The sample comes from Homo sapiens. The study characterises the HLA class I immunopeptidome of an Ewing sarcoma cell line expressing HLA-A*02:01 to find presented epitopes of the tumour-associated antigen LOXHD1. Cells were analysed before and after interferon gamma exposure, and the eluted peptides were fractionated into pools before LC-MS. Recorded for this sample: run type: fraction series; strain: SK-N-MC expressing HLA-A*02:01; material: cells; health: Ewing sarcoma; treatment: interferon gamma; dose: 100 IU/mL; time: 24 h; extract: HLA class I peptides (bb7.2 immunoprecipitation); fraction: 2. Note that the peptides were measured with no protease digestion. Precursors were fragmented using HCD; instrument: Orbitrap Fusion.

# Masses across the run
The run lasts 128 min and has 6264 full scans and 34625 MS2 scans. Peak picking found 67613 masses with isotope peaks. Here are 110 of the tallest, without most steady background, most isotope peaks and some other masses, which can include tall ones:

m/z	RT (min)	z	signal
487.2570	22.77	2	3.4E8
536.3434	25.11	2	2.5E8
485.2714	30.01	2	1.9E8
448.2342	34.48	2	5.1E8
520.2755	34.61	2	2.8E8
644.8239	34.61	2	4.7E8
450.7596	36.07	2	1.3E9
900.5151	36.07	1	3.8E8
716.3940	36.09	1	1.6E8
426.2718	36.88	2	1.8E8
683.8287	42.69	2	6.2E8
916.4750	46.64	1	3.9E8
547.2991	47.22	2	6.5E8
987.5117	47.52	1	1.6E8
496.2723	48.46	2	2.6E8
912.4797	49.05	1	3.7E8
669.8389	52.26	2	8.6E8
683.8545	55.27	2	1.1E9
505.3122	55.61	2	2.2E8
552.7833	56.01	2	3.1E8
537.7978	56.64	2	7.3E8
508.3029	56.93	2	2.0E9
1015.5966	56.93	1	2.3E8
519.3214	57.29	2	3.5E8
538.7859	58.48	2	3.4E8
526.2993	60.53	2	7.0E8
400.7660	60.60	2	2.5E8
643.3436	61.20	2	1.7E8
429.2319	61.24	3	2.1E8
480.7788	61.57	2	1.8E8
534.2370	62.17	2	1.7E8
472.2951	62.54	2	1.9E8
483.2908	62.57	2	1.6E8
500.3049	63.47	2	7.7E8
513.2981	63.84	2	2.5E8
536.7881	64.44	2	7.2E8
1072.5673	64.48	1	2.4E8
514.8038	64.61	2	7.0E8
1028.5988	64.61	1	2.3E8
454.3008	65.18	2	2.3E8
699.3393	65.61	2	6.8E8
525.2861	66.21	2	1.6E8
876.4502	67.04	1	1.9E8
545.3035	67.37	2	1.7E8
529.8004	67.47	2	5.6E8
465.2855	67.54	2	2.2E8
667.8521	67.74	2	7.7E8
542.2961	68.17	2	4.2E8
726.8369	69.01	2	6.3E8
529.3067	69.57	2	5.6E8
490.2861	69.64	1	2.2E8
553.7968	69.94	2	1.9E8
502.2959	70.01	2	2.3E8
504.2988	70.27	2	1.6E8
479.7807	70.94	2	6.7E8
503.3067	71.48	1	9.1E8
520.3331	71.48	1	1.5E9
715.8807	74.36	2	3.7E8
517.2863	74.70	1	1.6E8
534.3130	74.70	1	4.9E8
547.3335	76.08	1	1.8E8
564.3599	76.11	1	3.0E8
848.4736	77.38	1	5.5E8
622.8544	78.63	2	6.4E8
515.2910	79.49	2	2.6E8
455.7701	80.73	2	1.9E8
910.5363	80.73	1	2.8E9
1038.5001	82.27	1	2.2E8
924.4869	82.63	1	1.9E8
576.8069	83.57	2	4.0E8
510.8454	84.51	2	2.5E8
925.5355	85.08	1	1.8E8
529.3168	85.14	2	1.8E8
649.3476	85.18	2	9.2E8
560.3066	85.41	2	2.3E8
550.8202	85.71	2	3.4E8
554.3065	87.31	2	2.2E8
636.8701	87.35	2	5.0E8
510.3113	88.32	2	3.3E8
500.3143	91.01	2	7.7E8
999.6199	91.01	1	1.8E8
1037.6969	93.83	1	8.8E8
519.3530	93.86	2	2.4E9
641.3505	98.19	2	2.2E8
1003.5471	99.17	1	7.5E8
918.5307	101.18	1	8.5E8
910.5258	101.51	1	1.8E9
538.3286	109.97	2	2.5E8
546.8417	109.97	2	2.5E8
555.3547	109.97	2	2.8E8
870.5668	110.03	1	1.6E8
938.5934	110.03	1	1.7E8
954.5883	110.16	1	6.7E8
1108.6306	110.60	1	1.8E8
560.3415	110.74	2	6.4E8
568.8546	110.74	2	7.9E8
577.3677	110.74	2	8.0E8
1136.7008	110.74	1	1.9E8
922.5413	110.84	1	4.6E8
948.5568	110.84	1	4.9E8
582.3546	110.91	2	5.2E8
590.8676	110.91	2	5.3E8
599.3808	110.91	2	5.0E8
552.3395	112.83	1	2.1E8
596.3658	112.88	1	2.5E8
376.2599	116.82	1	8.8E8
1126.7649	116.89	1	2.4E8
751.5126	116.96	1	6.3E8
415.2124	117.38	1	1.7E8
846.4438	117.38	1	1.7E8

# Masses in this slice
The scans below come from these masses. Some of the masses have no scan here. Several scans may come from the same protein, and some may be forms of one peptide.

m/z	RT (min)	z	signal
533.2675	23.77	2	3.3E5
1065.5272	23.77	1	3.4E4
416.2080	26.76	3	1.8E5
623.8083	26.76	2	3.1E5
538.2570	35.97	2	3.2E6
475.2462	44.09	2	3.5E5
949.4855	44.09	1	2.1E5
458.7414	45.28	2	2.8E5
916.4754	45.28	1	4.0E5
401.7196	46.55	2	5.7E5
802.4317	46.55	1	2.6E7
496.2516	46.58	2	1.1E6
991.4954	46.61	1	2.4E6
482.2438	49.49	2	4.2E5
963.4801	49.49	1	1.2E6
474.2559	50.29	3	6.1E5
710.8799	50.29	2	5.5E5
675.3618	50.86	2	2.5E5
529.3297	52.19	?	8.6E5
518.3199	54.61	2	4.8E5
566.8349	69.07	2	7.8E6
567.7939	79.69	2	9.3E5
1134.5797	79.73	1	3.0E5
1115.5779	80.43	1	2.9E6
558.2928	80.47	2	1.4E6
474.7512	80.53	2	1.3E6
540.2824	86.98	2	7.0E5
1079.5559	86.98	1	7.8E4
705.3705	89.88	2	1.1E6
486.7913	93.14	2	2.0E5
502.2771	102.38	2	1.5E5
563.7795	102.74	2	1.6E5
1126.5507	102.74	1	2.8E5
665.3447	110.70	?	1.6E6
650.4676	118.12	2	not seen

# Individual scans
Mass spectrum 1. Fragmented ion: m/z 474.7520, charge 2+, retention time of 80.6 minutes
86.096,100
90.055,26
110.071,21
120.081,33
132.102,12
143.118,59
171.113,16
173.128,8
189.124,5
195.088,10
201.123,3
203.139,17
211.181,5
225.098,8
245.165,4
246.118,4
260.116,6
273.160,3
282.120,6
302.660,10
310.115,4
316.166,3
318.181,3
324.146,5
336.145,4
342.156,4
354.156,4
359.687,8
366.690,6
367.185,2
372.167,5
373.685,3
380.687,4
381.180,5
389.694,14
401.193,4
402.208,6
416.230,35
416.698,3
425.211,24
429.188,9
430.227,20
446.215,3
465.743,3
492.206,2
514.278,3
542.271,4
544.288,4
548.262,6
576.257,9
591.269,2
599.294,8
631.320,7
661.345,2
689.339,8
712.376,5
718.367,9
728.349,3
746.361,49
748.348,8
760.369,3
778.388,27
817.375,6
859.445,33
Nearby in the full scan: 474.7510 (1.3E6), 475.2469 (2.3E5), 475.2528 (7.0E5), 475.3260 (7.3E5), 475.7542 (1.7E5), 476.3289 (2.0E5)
Matched peaks: [(86.096, "imm L/I"), (90.055, "y1"), (110.071, "imm H"), (120.081, "imm F"), (143.118, "a2"), (171.113, "b2"), (195.088, "int(HG)"), (203.139, "y2"), (225.098, "int(SH)"), (282.120, "int(SHG)"), (316.166, "y6 2+"), (318.181, "b3"), (342.156, "int(HGF)"), (354.156, "int(FSH-H2O)"), (372.167, "int(FSH)"), (373.685, "b7 2+"), (389.694, "y7 2+"), (429.188, "int(FSHG)"), (430.227, "b8 2+"), (465.743, "precursor-H2O 2+"), (514.278, "a5"), (542.271, "b5"), (544.288, "y5"), (599.294, "b6"), (631.320, "y6"), (718.367, "a7"), (728.349, "b7-H2O"), (746.361, "b7"), (778.388, "y7"), (859.445, "b8")]
First choice: GLFSHGFLA
Est. probability: 99%

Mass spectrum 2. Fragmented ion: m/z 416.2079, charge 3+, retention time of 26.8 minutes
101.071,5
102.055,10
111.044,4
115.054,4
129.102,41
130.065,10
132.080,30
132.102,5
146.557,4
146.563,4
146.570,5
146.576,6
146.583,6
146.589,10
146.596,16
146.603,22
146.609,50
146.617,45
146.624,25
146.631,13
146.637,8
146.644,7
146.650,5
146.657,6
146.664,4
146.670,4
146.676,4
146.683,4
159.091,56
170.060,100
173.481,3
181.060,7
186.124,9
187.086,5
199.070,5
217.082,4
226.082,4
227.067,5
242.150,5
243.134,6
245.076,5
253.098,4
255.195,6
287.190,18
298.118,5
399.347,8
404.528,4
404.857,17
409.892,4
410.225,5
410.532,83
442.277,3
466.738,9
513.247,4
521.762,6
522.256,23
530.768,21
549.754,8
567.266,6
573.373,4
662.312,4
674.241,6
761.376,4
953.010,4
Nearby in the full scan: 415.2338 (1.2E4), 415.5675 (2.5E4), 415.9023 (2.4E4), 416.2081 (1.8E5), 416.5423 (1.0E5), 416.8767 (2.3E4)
Matched peaks: [(101.071, "imm Q"), (102.055, "imm E"), (132.102, "y1"), (159.091, "imm W"), (242.150, "y2-H2O"), (243.134, "y2-NH3"), (287.190, "y5 2+"), (298.118, "b2-NH3"), (410.532, "precursor-NH3 3+"), (442.277, "int(GKKQ)"), (466.738, "y8 2+"), (521.762, "y9-H2O 2+"), (522.256, "y9-NH3 2+"), (530.768, "y9 2+"), (573.373, "y5"), (674.241, "b5")]
First choice: WQDEDGKKQL
Est. probability: 90%

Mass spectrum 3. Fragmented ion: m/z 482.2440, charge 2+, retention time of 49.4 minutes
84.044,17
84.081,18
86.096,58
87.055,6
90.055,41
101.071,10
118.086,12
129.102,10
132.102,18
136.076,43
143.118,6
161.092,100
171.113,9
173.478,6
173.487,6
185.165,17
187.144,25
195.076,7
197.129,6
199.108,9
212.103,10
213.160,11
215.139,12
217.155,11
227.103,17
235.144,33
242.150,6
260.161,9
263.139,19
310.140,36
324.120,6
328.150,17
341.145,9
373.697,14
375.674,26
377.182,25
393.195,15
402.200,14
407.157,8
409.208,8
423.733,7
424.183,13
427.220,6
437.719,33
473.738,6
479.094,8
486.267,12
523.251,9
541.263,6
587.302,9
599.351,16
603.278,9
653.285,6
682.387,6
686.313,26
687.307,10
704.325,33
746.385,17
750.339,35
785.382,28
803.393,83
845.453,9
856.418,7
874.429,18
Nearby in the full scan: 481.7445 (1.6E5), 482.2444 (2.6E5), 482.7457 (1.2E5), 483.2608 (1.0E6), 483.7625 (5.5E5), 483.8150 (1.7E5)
Matched peaks: [(84.044, "imm E-H2O"), (87.055, "imm N"), (90.055, "y1"), (136.076, "imm Y"), (143.118, "int(VA-CO)"), (161.092, "y2"), (171.113, "int(VA)"), (199.108, "int(PE-CO)"), (212.103, "int(NP)"), (227.103, "int(PE)"), (235.144, "a2"), (242.150, "y3-H2O"), (260.161, "y3"), (263.139, "b2"), (310.140, "int(PET-H2O)"), (328.150, "int(PET)"), (341.145, "int(NPE)"), (377.182, "b3"), (427.220, "int(PETV)"), (587.302, "y6"), (603.278, "b5"), (686.313, "b6-H2O"), (704.325, "b6"), (785.382, "b7-H2O"), (803.393, "b7"), (856.418, "b8-H2O"), (874.429, "b8")]
First choice: YVNPETVAA
Est. probability: 99%

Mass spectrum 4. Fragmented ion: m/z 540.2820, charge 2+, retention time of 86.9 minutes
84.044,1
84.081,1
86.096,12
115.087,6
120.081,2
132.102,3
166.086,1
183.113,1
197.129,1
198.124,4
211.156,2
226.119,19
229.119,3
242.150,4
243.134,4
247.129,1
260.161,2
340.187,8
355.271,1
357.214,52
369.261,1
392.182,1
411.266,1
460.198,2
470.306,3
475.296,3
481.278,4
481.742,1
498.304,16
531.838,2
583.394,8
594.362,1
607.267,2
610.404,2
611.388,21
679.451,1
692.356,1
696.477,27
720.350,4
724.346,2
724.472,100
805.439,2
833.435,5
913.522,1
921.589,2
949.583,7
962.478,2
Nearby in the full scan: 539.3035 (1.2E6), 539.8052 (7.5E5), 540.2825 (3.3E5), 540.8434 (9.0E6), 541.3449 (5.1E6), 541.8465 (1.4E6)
Matched peaks: [(84.044, "imm E-H2O"), (86.096, "imm L/I"), (120.081, "imm F"), (229.119, "y2-H2O"), (247.129, "y2"), (460.198, "b4"), (481.742, "b8 2+"), (607.267, "b5"), (692.356, "a6"), (720.350, "b6"), (805.439, "a7"), (833.435, "b7"), (962.478, "b8")]
First choice: RMGDFLIEV
Est. probability: 90%
Likely co-fragmented peptide: RVLELIPQI, 2+, precursor 540.84. Ions: y1 132.102, y2 260.161, y3 357.214, b3 369.261, b4 498.304, b5 611.388, b6 724.472, b8 949.583

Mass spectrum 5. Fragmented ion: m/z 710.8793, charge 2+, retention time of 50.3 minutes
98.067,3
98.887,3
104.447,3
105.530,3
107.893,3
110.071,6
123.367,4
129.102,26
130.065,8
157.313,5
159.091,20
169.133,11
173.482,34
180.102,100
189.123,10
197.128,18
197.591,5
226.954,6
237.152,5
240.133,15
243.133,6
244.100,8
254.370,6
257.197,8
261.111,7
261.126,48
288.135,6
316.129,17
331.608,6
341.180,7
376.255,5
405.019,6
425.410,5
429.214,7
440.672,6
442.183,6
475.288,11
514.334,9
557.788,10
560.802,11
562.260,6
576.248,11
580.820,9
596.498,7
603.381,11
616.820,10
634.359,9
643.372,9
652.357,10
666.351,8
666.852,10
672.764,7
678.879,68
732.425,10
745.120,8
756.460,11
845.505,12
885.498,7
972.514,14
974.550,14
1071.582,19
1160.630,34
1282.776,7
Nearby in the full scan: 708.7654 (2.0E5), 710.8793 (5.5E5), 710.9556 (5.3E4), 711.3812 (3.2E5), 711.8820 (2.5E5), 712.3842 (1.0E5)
Matched peaks: [(159.091, "imm W"), (189.123, "y2"), (197.128, "b2-CH4SO"), (261.126, "b2"), (429.214, "int(WEL)"), (475.288, "y5"), (576.248, "b4"), (580.820, "y10 2+"), (603.381, "y6"), (616.820, "b10 2+"), (666.351, "b11 2+"), (666.852, "b11 2+ M+1"), (678.879, "precursor-CH4SO 2+"), (732.425, "y7"), (845.505, "y8"), (974.550, "y9"), (1160.630, "y10")]
First choice: LM[Oxidation]WELEKKSAVA
Est. probability: 99%

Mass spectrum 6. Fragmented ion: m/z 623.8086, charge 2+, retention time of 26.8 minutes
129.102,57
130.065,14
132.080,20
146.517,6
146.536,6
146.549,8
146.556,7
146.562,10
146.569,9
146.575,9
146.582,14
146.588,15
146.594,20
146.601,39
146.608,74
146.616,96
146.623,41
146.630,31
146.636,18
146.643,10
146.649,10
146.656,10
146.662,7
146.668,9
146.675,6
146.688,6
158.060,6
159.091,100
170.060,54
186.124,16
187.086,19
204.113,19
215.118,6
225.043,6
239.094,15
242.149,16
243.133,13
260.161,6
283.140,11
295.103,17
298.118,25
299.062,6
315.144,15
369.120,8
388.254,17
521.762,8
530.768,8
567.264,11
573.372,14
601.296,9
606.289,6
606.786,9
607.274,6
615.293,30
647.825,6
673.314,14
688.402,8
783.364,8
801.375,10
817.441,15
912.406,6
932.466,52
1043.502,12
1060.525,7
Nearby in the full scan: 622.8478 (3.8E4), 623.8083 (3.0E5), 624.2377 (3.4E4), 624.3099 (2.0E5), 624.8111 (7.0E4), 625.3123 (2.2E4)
Matched peaks: [(159.091, "imm W"), (242.149, "y2-H2O"), (243.133, "y2-NH3"), (260.161, "y2"), (298.118, "b2-NH3"), (315.144, "b2"), (388.254, "y3"), (521.762, "y9-H2O 2+"), (530.768, "y9 2+"), (573.372, "y5"), (615.293, "precursor-NH3 2+"), (688.402, "y6"), (817.441, "y7"), (932.466, "y8"), (1043.502, "y9-NH3"), (1060.525, "y9")]
First choice: WQDEDGKKQL
Est. probability: 99%

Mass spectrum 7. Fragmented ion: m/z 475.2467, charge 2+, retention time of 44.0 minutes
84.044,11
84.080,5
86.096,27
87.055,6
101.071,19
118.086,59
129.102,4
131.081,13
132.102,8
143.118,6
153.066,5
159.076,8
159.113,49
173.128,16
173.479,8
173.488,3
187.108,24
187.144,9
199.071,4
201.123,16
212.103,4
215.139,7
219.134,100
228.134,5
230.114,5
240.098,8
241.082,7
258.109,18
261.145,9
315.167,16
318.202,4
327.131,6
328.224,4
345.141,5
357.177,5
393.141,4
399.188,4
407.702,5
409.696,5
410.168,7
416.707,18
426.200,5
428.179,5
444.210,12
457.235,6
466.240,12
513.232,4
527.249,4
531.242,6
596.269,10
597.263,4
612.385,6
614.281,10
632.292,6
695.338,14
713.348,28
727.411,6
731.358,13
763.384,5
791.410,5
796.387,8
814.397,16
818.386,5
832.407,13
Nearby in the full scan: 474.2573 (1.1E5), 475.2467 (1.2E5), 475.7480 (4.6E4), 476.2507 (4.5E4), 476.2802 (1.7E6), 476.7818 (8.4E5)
Matched peaks: [(84.044, "imm E-H2O"), (101.071, "imm Q"), (118.086, "y1"), (159.113, "a2"), (187.108, "b2"), (201.123, "y2-H2O"), (219.134, "y2"), (228.134, "int(VQ)"), (230.114, "int(QE-CO)"), (240.098, "int(QE-H2O)"), (258.109, "int(QE)"), (315.167, "b3"), (318.202, "y3"), (327.131, "int(QES-H2O)"), (345.141, "int(QES)"), (357.177, "int(VQE)"), (426.200, "b4-H2O"), (444.210, "b4"), (466.240, "precursor-H2O 2+"), (513.232, "b5-H2O"), (531.242, "b5"), (614.281, "b6-H2O"), (632.292, "b6"), (713.348, "b7-H2O"), (731.358, "b7"), (763.384, "y7"), (814.397, "b8-H2O"), (832.407, "b8")]
First choice: SVQESTVTV
Est. probability: 99%

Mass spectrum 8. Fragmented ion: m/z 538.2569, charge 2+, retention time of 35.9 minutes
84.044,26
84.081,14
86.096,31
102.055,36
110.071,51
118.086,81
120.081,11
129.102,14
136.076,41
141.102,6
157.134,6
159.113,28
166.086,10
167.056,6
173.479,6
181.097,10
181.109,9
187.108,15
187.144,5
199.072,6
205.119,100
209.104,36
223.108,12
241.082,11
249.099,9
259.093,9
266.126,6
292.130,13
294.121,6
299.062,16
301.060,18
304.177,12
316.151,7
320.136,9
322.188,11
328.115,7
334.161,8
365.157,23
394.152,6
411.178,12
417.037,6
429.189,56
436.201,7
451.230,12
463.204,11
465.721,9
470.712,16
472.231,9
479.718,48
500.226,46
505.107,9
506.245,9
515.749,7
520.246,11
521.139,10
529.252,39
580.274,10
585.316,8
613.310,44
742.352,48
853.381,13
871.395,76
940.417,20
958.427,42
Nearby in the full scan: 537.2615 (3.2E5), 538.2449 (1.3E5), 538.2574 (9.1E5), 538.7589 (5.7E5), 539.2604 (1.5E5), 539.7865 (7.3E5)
Matched peaks: [(84.044, "imm E-H2O"), (86.096, "imm L/I"), (102.055, "imm E"), (110.071, "imm H"), (118.086, "y1"), (136.076, "imm Y"), (181.109, "int(HA-CO)"), (187.108, "y2-H2O"), (205.119, "y2"), (209.104, "int(HA)"), (241.082, "int(EE-H2O)"), (259.093, "int(EE)"), (266.126, "int(QH)"), (292.130, "b2"), (316.151, "y3-H2O"), (322.188, "int(HAI)"), (334.161, "y3"), (411.178, "b3-H2O"), (429.189, "b3"), (436.201, "b7 2+"), (451.230, "int(HAIE)"), (463.204, "y4"), (470.712, "b8-H2O 2+"), (472.231, "a4"), (479.718, "b8 2+"), (500.226, "b4"), (529.252, "precursor-H2O 2+"), (585.316, "a5"), (613.310, "b5"), (742.352, "b6"), (853.381, "b7-H2O"), (871.395, "b7"), (940.417, "b8-H2O"), (958.427, "b8")]
First choice: YQHAIEESV
Est. probability: 99%

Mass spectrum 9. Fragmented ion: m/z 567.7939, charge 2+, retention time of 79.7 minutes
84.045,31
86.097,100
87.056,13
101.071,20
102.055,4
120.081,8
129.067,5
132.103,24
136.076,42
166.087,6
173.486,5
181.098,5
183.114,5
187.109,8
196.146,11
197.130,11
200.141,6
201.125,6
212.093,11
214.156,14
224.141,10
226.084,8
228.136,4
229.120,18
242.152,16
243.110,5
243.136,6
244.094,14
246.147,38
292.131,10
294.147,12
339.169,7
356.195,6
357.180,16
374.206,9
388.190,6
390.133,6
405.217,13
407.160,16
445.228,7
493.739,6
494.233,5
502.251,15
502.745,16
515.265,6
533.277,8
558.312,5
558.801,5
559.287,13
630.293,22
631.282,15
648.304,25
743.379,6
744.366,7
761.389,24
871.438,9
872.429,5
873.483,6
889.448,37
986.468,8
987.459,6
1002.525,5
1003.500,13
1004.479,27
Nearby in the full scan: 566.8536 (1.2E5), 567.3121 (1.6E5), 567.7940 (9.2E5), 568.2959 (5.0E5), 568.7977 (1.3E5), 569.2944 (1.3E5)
Matched peaks: [(84.045, "imm Q-NH3"), (86.097, "imm L/I"), (87.056, "imm N"), (101.071, "a1"), (132.103, "y1"), (136.076, "imm Y"), (214.156, "a2"), (224.141, "b2-H2O"), (228.136, "y2-H2O"), (229.120, "y2-NH3"), (242.152, "b2"), (243.110, "int(QN)"), (244.094, "int(QD)"), (246.147, "y2"), (292.131, "int(YQ)"), (356.195, "y3-H2O"), (357.180, "y3-NH3"), (374.206, "y3"), (388.190, "b3-NH3"), (405.217, "b3"), (407.160, "int(YQD)"), (515.265, "b4-H2O"), (533.277, "b4"), (559.287, "precursor-NH3 2+"), (630.293, "b5-H2O"), (631.282, "b5-NH3"), (648.304, "b5"), (743.379, "b6-H2O"), (744.366, "b6-NH3"), (761.389, "b6"), (871.438, "b7-H2O"), (872.429, "b7-NH3"), (889.448, "b7"), (986.468, "b8-NH3"), (1003.500, "b8")]
First choice: QLYQDLQNL
Est. probability: 99%

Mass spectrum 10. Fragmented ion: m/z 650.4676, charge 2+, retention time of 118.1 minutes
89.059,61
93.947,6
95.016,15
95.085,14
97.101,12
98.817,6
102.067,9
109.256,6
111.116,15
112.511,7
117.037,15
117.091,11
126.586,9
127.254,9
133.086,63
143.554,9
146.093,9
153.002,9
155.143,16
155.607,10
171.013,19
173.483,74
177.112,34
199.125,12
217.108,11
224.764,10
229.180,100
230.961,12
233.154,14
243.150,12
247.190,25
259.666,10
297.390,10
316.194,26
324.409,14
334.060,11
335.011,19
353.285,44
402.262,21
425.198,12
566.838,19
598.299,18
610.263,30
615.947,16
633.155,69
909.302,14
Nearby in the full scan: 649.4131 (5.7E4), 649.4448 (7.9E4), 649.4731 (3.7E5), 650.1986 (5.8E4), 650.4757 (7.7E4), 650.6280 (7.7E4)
Matched peaks: none
First choice: no peptide assigned

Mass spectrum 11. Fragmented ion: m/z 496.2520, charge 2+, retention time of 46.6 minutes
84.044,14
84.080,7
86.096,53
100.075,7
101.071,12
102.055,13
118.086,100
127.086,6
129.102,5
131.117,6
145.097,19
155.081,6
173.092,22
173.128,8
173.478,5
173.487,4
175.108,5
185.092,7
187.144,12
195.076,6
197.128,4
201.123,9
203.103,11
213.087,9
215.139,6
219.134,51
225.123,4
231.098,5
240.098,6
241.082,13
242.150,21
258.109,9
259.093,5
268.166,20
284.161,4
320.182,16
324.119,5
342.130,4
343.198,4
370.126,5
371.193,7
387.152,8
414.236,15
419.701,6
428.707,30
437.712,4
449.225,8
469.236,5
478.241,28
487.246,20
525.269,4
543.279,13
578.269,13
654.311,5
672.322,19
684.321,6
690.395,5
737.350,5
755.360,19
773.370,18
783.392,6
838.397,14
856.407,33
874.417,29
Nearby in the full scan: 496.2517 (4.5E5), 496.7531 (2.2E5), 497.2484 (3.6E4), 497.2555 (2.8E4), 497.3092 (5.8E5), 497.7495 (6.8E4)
Matched peaks: [(84.044, "imm E-H2O"), (86.096, "imm L/I"), (100.075, "y1-H2O"), (101.071, "imm Q"), (102.055, "imm E"), (118.086, "y1"), (145.097, "a2"), (155.081, "b2-H2O"), (173.092, "b2"), (175.108, "int(TT-CO)"), (185.092, "int(TT-H2O)"), (187.144, "int(TL-CO)"), (197.128, "int(TL-H2O)"), (201.123, "y2-H2O"), (203.103, "int(TT)"), (213.087, "int(ET-H2O)"), (215.139, "int(TL)"), (219.134, "y2"), (231.098, "int(ET)"), (240.098, "int(QE-H2O)"), (241.082, "int(EE-H2O)"), (242.150, "int(LQ)"), (258.109, "int(QE)"), (259.093, "int(EE)"), (268.166, "b3-H2O"), (320.182, "y3"), (343.198, "int(TLQ)"), (371.193, "int(LQE)"), (387.152, "int(QEE)"), (414.236, "b4"), (449.225, "y4"), (487.246, "precursor-H2O 2+"), (525.269, "b5-H2O"), (543.279, "b5"), (578.269, "y5"), (654.311, "b6-H2O"), (672.322, "b6"), (755.360, "b7-H2O"), (773.370, "b7"), (856.407, "b8-H2O"), (874.417, "b8")]
First choice: ATLQEETTV
Est. probability: 99%

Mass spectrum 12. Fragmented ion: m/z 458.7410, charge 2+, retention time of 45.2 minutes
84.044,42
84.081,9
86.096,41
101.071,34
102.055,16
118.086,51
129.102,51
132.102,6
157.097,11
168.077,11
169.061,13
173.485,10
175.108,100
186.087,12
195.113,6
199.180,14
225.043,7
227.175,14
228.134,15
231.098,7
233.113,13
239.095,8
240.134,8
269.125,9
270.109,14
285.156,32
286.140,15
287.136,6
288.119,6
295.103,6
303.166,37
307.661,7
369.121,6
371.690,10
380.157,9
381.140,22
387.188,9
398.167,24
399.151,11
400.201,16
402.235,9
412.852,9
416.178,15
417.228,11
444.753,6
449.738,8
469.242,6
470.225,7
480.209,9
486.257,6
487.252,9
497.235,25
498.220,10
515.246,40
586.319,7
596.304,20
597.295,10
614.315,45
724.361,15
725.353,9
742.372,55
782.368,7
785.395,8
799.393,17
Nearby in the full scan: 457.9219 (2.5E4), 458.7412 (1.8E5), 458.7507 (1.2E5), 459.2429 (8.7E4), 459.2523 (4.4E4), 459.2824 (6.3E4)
Matched peaks: [(84.044, "imm E-H2O"), (101.071, "a1"), (102.055, "imm E"), (118.086, "y1"), (157.097, "y2-H2O"), (168.077, "b2-H2O"), (169.061, "b2-NH3"), (175.108, "y2"), (186.087, "b2"), (228.134, "int(VQ)"), (231.098, "int(TE)"), (269.125, "b3-H2O"), (270.109, "b3-NH3"), (285.156, "y3-H2O"), (286.140, "y3-NH3"), (287.136, "b3"), (288.119, "int(GTE)"), (303.166, "y3"), (387.188, "int(GTEV)"), (398.167, "b4-H2O"), (399.151, "b4-NH3"), (402.235, "y4"), (416.178, "b4"), (449.738, "precursor-H2O 2+"), (487.252, "a5"), (497.235, "b5-H2O"), (498.220, "b5-NH3"), (515.246, "b5"), (586.319, "a6"), (596.304, "b6-H2O"), (614.315, "b6"), (724.361, "b7-H2O"), (725.353, "b7-NH3"), (742.372, "b7"), (782.368, "b8-NH3"), (799.393, "b8")]
First choice: QGTEVVQGV
Est. probability: 99%

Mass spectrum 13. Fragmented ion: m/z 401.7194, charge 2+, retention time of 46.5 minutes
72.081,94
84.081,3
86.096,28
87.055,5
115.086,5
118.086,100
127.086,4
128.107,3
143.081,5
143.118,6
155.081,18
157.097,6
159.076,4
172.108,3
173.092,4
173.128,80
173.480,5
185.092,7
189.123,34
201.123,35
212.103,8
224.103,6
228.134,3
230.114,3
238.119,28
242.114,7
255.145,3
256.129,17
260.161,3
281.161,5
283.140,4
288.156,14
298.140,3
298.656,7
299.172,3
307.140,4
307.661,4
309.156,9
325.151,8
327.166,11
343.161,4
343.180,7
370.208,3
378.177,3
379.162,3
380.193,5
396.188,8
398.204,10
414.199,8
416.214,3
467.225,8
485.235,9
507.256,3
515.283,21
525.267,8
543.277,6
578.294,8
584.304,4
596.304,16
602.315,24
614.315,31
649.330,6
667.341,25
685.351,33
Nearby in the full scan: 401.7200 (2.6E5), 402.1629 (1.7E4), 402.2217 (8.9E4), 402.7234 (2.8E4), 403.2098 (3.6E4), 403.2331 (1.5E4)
Matched peaks: [(72.081, "imm V"), (86.096, "imm L/I"), (115.086, "int(AA-CO)"), (118.086, "y1"), (127.086, "int(PG-CO)"), (143.081, "int(AA)"), (155.081, "int(PG)"), (157.097, "int(SP-CO)"), (159.076, "int(GT)"), (173.092, "int(TA)"), (173.128, "a2"), (185.092, "int(SP)"), (189.123, "y2"), (201.123, "b2"), (212.103, "int(GTA-H2O)"), (224.103, "int(SPG-H2O)"), (230.114, "int(GTA)"), (238.119, "int(PGT-H2O)"), (242.114, "int(SPG)"), (256.129, "int(PGT)"), (260.161, "y3"), (288.156, "b3"), (327.166, "int(PGTA)"), (343.161, "int(SPGT)"), (398.204, "int(PGTAA)"), (515.283, "y6"), (525.267, "b6-H2O"), (543.277, "b6"), (584.304, "y7-H2O"), (596.304, "b7-H2O"), (602.315, "y7"), (614.315, "b7"), (667.341, "b8-H2O"), (685.351, "b8")]
First choice: SLSPGTAAV
Est. probability: 90%
Other candidates: LSSPASAAV (prob. 5%)

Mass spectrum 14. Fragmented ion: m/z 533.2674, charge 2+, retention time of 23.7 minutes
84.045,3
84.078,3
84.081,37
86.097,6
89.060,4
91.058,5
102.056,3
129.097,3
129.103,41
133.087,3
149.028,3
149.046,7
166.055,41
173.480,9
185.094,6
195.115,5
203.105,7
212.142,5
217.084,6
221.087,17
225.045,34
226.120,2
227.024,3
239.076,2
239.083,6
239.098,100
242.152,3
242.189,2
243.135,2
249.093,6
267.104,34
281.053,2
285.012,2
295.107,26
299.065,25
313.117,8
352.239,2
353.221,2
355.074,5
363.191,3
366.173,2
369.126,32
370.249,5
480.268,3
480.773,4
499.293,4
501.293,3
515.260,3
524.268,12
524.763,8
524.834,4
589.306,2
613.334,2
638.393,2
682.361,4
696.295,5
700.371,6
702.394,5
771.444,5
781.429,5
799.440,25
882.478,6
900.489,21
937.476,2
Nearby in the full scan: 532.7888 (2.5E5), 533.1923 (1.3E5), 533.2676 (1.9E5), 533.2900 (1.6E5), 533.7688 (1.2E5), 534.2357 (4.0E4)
Matched peaks: [(84.045, "imm E-H2O"), (84.081, "imm K-NH3"), (86.097, "imm L/I"), (102.056, "imm E"), (166.055, "y1"), (203.105, "y2-CH4SO"), (242.189, "b2"), (249.093, "y2-H2O"), (267.104, "y2"), (352.239, "b3-H2O"), (353.221, "b3-NH3"), (366.173, "y3"), (370.249, "b3"), (499.293, "b4"), (524.268, "precursor-H2O 2+"), (524.763, "precursor-NH3 2+"), (613.334, "b6"), (682.361, "b7-H2O"), (696.295, "y7"), (700.371, "b7"), (771.444, "a8"), (781.429, "b8-H2O"), (799.440, "b8"), (882.478, "b9-H2O"), (900.489, "b9")]
First choice: KLQEGGSVTM[Oxidation]
Est. probability: 99%

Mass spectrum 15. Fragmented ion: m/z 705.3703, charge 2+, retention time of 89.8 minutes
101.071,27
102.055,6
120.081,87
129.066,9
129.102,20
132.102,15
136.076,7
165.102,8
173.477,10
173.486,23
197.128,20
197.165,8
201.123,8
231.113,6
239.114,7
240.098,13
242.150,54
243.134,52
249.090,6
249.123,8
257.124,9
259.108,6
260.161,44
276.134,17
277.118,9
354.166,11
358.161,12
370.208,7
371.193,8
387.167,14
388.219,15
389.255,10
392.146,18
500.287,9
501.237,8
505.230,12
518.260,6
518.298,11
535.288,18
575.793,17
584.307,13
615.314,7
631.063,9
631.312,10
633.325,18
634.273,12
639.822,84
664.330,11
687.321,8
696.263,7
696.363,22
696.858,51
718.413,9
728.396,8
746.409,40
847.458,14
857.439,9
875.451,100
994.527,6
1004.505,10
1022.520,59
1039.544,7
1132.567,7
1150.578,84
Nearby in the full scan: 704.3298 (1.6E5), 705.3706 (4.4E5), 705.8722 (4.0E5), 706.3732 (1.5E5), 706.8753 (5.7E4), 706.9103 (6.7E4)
Matched peaks: [(101.071, "imm Q"), (102.055, "imm E"), (120.081, "imm F"), (132.102, "y1"), (242.150, "y2-H2O"), (243.134, "y2-NH3"), (249.123, "int(FE-CO)"), (257.124, "int(QQ)"), (259.108, "int(FE-H2O)"), (260.161, "y2"), (276.134, "int(FQ)"), (277.118, "int(FE)"), (358.161, "int(EDL)"), (370.208, "y3-H2O"), (371.193, "y3-NH3"), (388.219, "y3"), (389.255, "b3"), (392.146, "int(FED)"), (500.287, "b4-H2O"), (505.230, "int(LFED)"), (518.260, "y4-NH3"), (518.298, "b4"), (535.288, "y4"), (575.793, "b9 2+"), (615.314, "b5-H2O"), (631.312, "b10-NH3 2+"), (633.325, "b5"), (639.822, "b10 2+"), (664.330, "y5"), (696.363, "precursor-H2O 2+"), (696.858, "precursor-NH3 2+"), (718.413, "a6"), (728.396, "b6-H2O"), (746.409, "b6"), (847.458, "a7"), (857.439, "b7-H2O"), (875.451, "b7"), (994.527, "a8"), (1004.505, "b8-H2O"), (1022.520, "b8"), (1132.567, "b9-H2O"), (1150.578, "b9")]
First choice: KLFEDLEFQQL
Est. probability: 99%

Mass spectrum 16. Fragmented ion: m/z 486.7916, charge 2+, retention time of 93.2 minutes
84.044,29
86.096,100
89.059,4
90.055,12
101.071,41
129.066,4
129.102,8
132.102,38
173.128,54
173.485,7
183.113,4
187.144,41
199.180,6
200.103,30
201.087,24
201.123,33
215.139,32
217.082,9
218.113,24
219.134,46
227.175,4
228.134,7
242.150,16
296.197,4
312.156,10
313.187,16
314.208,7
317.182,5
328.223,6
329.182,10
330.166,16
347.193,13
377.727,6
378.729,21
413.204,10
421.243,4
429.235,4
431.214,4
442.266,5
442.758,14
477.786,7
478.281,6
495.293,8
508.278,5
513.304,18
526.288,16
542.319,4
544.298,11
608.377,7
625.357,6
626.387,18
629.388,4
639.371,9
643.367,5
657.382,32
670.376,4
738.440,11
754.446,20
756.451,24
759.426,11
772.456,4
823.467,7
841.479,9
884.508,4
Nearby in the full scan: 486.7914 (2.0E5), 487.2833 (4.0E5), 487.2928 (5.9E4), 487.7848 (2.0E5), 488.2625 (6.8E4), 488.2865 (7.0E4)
Matched peaks: [(84.044, "imm Q-NH3"), (86.096, "imm L/I"), (101.071, "imm Q"), (132.102, "y1"), (173.128, "a2"), (183.113, "b2-H2O"), (200.103, "int(QA)"), (201.123, "b2"), (219.134, "y2"), (242.150, "int(LQ)"), (296.197, "b3-H2O"), (313.187, "int(LQA)"), (314.208, "b3"), (329.182, "y3-H2O"), (330.166, "y3-NH3"), (347.193, "y3"), (442.266, "b4"), (477.786, "precursor-H2O 2+"), (478.281, "precursor-NH3 2+"), (495.293, "b5-H2O"), (513.304, "b5"), (608.377, "b6-H2O"), (626.387, "b6"), (754.446, "b7"), (772.456, "y7"), (823.467, "b8-H2O"), (841.479, "b8")]
First choice: TVLQAIQSL
Est. probability: 98%
Likely co-fragmented peptide: TLISELVQA, 2+, precursor 487.28. Ions: y1 90.055, b2 215.139, y2 218.113, y3 317.182, b3 328.223, b5 544.298, b6 657.382, b7 756.451, y7 759.426, b8 884.508

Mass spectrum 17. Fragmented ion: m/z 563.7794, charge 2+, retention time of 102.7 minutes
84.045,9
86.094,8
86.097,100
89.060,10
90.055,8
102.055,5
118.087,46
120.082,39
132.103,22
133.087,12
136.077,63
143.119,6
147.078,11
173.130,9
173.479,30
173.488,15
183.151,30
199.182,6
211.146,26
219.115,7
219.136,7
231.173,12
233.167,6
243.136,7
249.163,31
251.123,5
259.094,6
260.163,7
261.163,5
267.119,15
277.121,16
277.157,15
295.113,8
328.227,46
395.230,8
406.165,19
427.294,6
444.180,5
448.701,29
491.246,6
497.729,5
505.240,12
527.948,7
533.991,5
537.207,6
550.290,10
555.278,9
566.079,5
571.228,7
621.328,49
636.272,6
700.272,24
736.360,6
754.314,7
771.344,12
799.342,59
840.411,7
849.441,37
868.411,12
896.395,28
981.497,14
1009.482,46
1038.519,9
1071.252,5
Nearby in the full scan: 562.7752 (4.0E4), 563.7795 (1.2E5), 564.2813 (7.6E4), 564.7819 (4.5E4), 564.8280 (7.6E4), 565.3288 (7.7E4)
Matched peaks: [(84.045, "imm E-H2O"), (86.097, "imm L/I"), (102.055, "imm E"), (118.087, "y1"), (120.082, "imm F"), (136.077, "imm Y"), (183.151, "int(PI-CO)"), (211.146, "int(PI)"), (231.173, "y2"), (259.094, "int(EE)"), (267.119, "a2"), (277.121, "int(FE)"), (295.113, "b2"), (328.227, "y3"), (406.165, "int(FEE)"), (427.294, "y4"), (537.207, "int(MFEE)"), (571.228, "b4"), (700.272, "b5"), (771.344, "a6"), (799.342, "b6"), (896.395, "b7"), (1009.482, "b8")]
First choice: YMFEEVPIV
Est. probability: 99%

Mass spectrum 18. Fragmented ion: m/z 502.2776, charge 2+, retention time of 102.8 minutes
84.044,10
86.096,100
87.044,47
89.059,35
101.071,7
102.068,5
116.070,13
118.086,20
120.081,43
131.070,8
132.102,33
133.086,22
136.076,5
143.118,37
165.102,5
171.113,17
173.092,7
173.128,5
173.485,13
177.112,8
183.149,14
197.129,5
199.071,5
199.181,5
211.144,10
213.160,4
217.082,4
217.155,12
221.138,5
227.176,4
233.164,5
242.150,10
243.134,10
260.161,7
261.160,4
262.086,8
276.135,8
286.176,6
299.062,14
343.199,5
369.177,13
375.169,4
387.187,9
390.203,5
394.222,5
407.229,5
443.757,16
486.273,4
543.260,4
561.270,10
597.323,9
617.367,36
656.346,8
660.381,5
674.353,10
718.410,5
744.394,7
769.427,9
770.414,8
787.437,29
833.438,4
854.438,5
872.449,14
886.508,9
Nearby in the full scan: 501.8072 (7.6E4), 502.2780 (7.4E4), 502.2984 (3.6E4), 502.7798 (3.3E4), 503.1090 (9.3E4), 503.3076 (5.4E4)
Matched peaks: [(84.044, "imm E-H2O"), (86.096, "imm L/I"), (101.071, "imm Q"), (120.081, "imm F"), (132.102, "y1"), (143.118, "a2"), (171.113, "b2"), (183.149, "int(PI-CO)"), (199.071, "int(SE-H2O)"), (211.144, "int(PI)"), (217.082, "int(SE)"), (233.164, "int(IF-CO)"), (242.150, "y2-H2O"), (243.134, "y2-NH3"), (260.161, "y2"), (261.160, "int(IF)"), (276.135, "int(FQ)"), (369.177, "b4-H2O"), (387.187, "b4"), (390.203, "y3-NH3"), (407.229, "y3"), (486.273, "int(PIFQ)"), (597.323, "b6"), (617.367, "y5"), (744.394, "b7"), (833.438, "y7"), (854.438, "b8-H2O"), (872.449, "b8")]
First choice: GLSEPIFQL
Est. probability: 99%

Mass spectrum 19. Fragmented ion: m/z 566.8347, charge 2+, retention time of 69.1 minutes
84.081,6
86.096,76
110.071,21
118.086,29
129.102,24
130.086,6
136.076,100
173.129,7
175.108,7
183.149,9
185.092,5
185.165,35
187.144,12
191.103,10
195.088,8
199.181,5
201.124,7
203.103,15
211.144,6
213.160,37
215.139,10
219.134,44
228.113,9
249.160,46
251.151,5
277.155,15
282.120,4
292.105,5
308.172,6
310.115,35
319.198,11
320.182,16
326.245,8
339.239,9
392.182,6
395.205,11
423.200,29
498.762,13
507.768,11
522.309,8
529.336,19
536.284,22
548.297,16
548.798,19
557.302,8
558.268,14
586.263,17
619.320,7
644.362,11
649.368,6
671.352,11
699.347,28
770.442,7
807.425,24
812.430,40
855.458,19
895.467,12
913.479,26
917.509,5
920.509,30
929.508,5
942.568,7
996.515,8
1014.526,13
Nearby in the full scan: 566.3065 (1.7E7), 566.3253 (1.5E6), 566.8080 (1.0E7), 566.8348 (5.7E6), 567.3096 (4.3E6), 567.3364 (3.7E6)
Matched peaks: [(84.081, "imm K-NH3"), (86.096, "imm L/I"), (136.076, "imm Y"), (185.165, "a2"), (191.103, "y2"), (213.160, "b2"), (319.198, "y3"), (326.245, "b3"), (339.239, "int(PIK)"), (522.309, "b9 2+"), (529.336, "y5"), (644.362, "y6"), (807.425, "y7"), (920.509, "y8"), (942.568, "b8")]
First choice: VLIYDPIKTA
Est. probability: 99%
Likely co-fragmented peptide: YLDGHLITTV, 2+, precursor 566.31. Ions: y1 118.086, y2 219.134, b2 277.155, y3 320.182, b3 392.182, b5 586.263, b6 699.347, b7 812.430, y8 855.458, b8 913.479, b9 1014.526

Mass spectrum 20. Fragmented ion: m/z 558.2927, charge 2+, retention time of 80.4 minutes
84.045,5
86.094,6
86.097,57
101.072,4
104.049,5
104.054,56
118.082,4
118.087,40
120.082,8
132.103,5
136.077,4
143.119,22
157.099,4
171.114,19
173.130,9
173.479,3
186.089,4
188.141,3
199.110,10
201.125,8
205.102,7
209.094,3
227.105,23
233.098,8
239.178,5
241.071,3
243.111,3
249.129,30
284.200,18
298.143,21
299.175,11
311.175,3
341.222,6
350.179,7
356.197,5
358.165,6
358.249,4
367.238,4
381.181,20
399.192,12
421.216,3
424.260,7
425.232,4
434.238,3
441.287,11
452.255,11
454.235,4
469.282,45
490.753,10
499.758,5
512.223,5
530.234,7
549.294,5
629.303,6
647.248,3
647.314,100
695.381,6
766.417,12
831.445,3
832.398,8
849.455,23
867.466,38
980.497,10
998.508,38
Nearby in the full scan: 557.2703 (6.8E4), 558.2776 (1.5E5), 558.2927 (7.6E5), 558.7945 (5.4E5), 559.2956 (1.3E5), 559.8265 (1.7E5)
Matched peaks: [(84.045, "imm E-H2O"), (86.097, "imm L/I"), (101.072, "imm Q"), (104.054, "imm M"), (118.087, "y1"), (143.119, "a2"), (171.114, "b2"), (186.089, "int(GQ)"), (199.110, "int(PE-CO)"), (205.102, "int(TM-CO)"), (209.094, "int(PE-H2O)"), (227.105, "int(PE)"), (233.098, "int(TM)"), (249.129, "y2"), (284.200, "b3"), (298.143, "int(PEA)"), (299.175, "int(LGQ)"), (341.222, "b4"), (350.179, "y3"), (399.192, "int(PEAT)"), (421.216, "y4"), (441.287, "a5"), (452.255, "b5-NH3"), (469.282, "b5"), (530.234, "int(PEATM)"), (549.294, "precursor-H2O 2+"), (629.303, "y6-H2O"), (647.314, "y6"), (695.381, "b7"), (766.417, "b8"), (832.398, "y8"), (849.455, "b9-H2O"), (867.466, "b9"), (980.497, "b10-H2O"), (998.508, "b10")]
First choice: GLLGQPEATMV
Est. probability: 99%

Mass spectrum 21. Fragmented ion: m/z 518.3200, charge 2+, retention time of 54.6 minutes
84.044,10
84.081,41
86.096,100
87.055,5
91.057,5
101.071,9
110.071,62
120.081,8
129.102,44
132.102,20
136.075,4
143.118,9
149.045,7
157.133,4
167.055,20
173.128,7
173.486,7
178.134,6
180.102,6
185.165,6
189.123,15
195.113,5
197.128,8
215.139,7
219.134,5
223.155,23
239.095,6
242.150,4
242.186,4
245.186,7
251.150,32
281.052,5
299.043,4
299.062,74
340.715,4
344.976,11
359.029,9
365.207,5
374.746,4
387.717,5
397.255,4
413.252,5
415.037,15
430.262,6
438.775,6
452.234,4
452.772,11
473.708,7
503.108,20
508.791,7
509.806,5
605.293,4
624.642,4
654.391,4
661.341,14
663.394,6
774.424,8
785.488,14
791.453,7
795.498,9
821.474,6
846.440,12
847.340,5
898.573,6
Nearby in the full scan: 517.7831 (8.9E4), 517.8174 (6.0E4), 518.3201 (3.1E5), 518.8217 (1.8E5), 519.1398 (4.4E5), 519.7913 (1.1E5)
Matched peaks: [(84.044, "imm Q-NH3"), (84.081, "imm K-NH3"), (86.096, "imm L/I"), (87.055, "imm N"), (101.071, "imm Q"), (110.071, "imm H"), (132.102, "y1"), (223.155, "a2"), (245.186, "y2"), (251.150, "b2"), (387.717, "b7-NH3 2+"), (413.252, "int(LGKN)"), (452.772, "b8 2+"), (509.806, "precursor-NH3 2+"), (663.394, "b6"), (774.424, "b7-NH3"), (785.488, "y7"), (791.453, "b7"), (898.573, "y8")]
First choice: HLGKNLQLL
Est. probability: 99%

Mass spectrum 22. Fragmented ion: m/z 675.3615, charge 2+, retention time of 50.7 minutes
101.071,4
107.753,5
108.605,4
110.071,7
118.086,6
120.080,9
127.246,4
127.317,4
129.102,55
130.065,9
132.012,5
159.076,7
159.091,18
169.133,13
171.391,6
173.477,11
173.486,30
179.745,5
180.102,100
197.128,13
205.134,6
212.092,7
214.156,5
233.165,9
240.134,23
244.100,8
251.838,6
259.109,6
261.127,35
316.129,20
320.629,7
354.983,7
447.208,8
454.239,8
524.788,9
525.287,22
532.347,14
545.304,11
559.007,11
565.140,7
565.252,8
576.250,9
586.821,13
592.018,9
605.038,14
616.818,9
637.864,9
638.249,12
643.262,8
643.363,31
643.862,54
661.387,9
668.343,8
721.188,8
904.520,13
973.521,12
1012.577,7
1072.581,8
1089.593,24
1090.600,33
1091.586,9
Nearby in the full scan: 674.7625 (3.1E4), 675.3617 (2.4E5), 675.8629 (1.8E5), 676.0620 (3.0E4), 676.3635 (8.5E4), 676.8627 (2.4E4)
Compared with scan 5, this peptide measures about 71.04 Da lighter. Shared peaks include that scan's b2, b4 and b10 2+. Shifted by that mass, divided by the ion's charge: that scan's y2 to 118.086 (y1 here), y6 to 532.347 (y5 here), y7 to 661.387 (y6 here), y10 to 1089.593 (y9 here), y10 2+ to 545.304 (y9 2+ here).
Matched peaks: [(118.086, "y1"), (159.091, "imm W"), (197.128, "b2-CH4SO"), (261.127, "b2"), (447.208, "b3"), (532.347, "y5"), (545.304, "y9 2+"), (576.250, "b4"), (616.818, "b10 2+"), (643.363, "precursor-CH4SO 2+"), (661.387, "y6"), (1072.581, "y9-NH3"), (1089.593, "y9"), (1090.600, "y9 M+1")]
First choice: LM[Oxidation]WELEKKSAV
Est. probability: 99%

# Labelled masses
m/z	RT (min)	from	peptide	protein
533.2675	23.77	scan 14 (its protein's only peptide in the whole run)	KLQEGGSVTM[Oxidation]	VCAM1 (rests on one peptide)
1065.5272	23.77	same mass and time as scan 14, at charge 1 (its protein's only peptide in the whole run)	KLQEGGSVTM[Oxidation]	VCAM1 (rests on one peptide)
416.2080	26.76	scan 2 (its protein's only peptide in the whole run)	WQDEDGKKQL	RPL3 (rests on one peptide)
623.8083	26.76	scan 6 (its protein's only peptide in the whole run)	WQDEDGKKQL	RPL3 (rests on one peptide)
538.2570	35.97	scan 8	YQHAIEESV	EIF3H
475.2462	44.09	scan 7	SVQESTVTV	SON
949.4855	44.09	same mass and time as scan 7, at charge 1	SVQESTVTV	SON
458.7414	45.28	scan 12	QGTEVVQGV	EIF3H
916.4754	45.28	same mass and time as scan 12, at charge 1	QGTEVVQGV	EIF3H
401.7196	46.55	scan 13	SLSPGTAAV	FBXO42
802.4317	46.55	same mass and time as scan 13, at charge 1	SLSPGTAAV	FBXO42
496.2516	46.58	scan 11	ATLQEETTV	SMU1
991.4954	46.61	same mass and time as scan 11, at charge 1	ATLQEETTV	SMU1
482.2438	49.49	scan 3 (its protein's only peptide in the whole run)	YVNPETVAA	CDC25C (rests on one peptide)
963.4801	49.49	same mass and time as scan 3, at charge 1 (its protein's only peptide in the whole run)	YVNPETVAA	CDC25C (rests on one peptide)
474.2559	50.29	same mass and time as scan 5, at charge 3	LM[Oxidation]WELEKKSAVA	EIF3H
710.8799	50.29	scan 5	LM[Oxidation]WELEKKSAVA	EIF3H
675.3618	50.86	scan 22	LM[Oxidation]WELEKKSAV	EIF3H
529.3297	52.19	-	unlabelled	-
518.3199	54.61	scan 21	HLGKNLQLL	EIF3H
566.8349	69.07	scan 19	VLIYDPIKTA	EIF3H
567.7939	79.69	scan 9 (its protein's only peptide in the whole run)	QLYQDLQNL	ARHGEF10 (rests on one peptide)
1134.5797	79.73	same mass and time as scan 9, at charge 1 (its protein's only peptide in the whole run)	QLYQDLQNL	ARHGEF10 (rests on one peptide)
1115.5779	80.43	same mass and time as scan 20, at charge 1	GLLGQPEATMV	SON
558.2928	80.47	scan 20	GLLGQPEATMV	SON
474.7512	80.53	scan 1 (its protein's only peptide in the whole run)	GLFSHGFLA	TMEM237 (rests on one peptide)
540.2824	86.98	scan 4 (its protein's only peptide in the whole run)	RMGDFLIEV	SHANK1 (rests on one peptide)
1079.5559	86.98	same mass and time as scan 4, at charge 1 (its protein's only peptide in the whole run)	RMGDFLIEV	SHANK1 (rests on one peptide)
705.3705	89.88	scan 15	KLFEDLEFQQL	PHLDB1
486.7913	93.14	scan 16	TVLQAIQSL	SMU1
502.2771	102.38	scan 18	GLSEPIFQL	MFN1
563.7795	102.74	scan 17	YMFEEVPIV	EIF3H
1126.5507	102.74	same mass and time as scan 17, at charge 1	YMFEEVPIV	EIF3H
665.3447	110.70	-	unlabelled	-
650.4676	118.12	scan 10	unlabelled	-

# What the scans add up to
- Scans 5, 8, 12, 17, 19, 21 and 22: 7 peptides of Eukaryotic translation initiation factor 3 subunit H (EIF3H, O15372). These scans cover residues 58-66, 140-158, 196-204, 214-225 and 238-246 of its 352 residues.
- Scans 7 and 20: 2 peptides of Protein SON (SON, P18583). These scans cover residues 535-545 and 1439-1447 of its 2426 residues.
- Scans 11 and 16: 2 peptides of WD40 repeat-containing protein SMU1 (SMU1, Q2TAY7). These scans cover residues 28-36 and 58-66 of its 513 residues.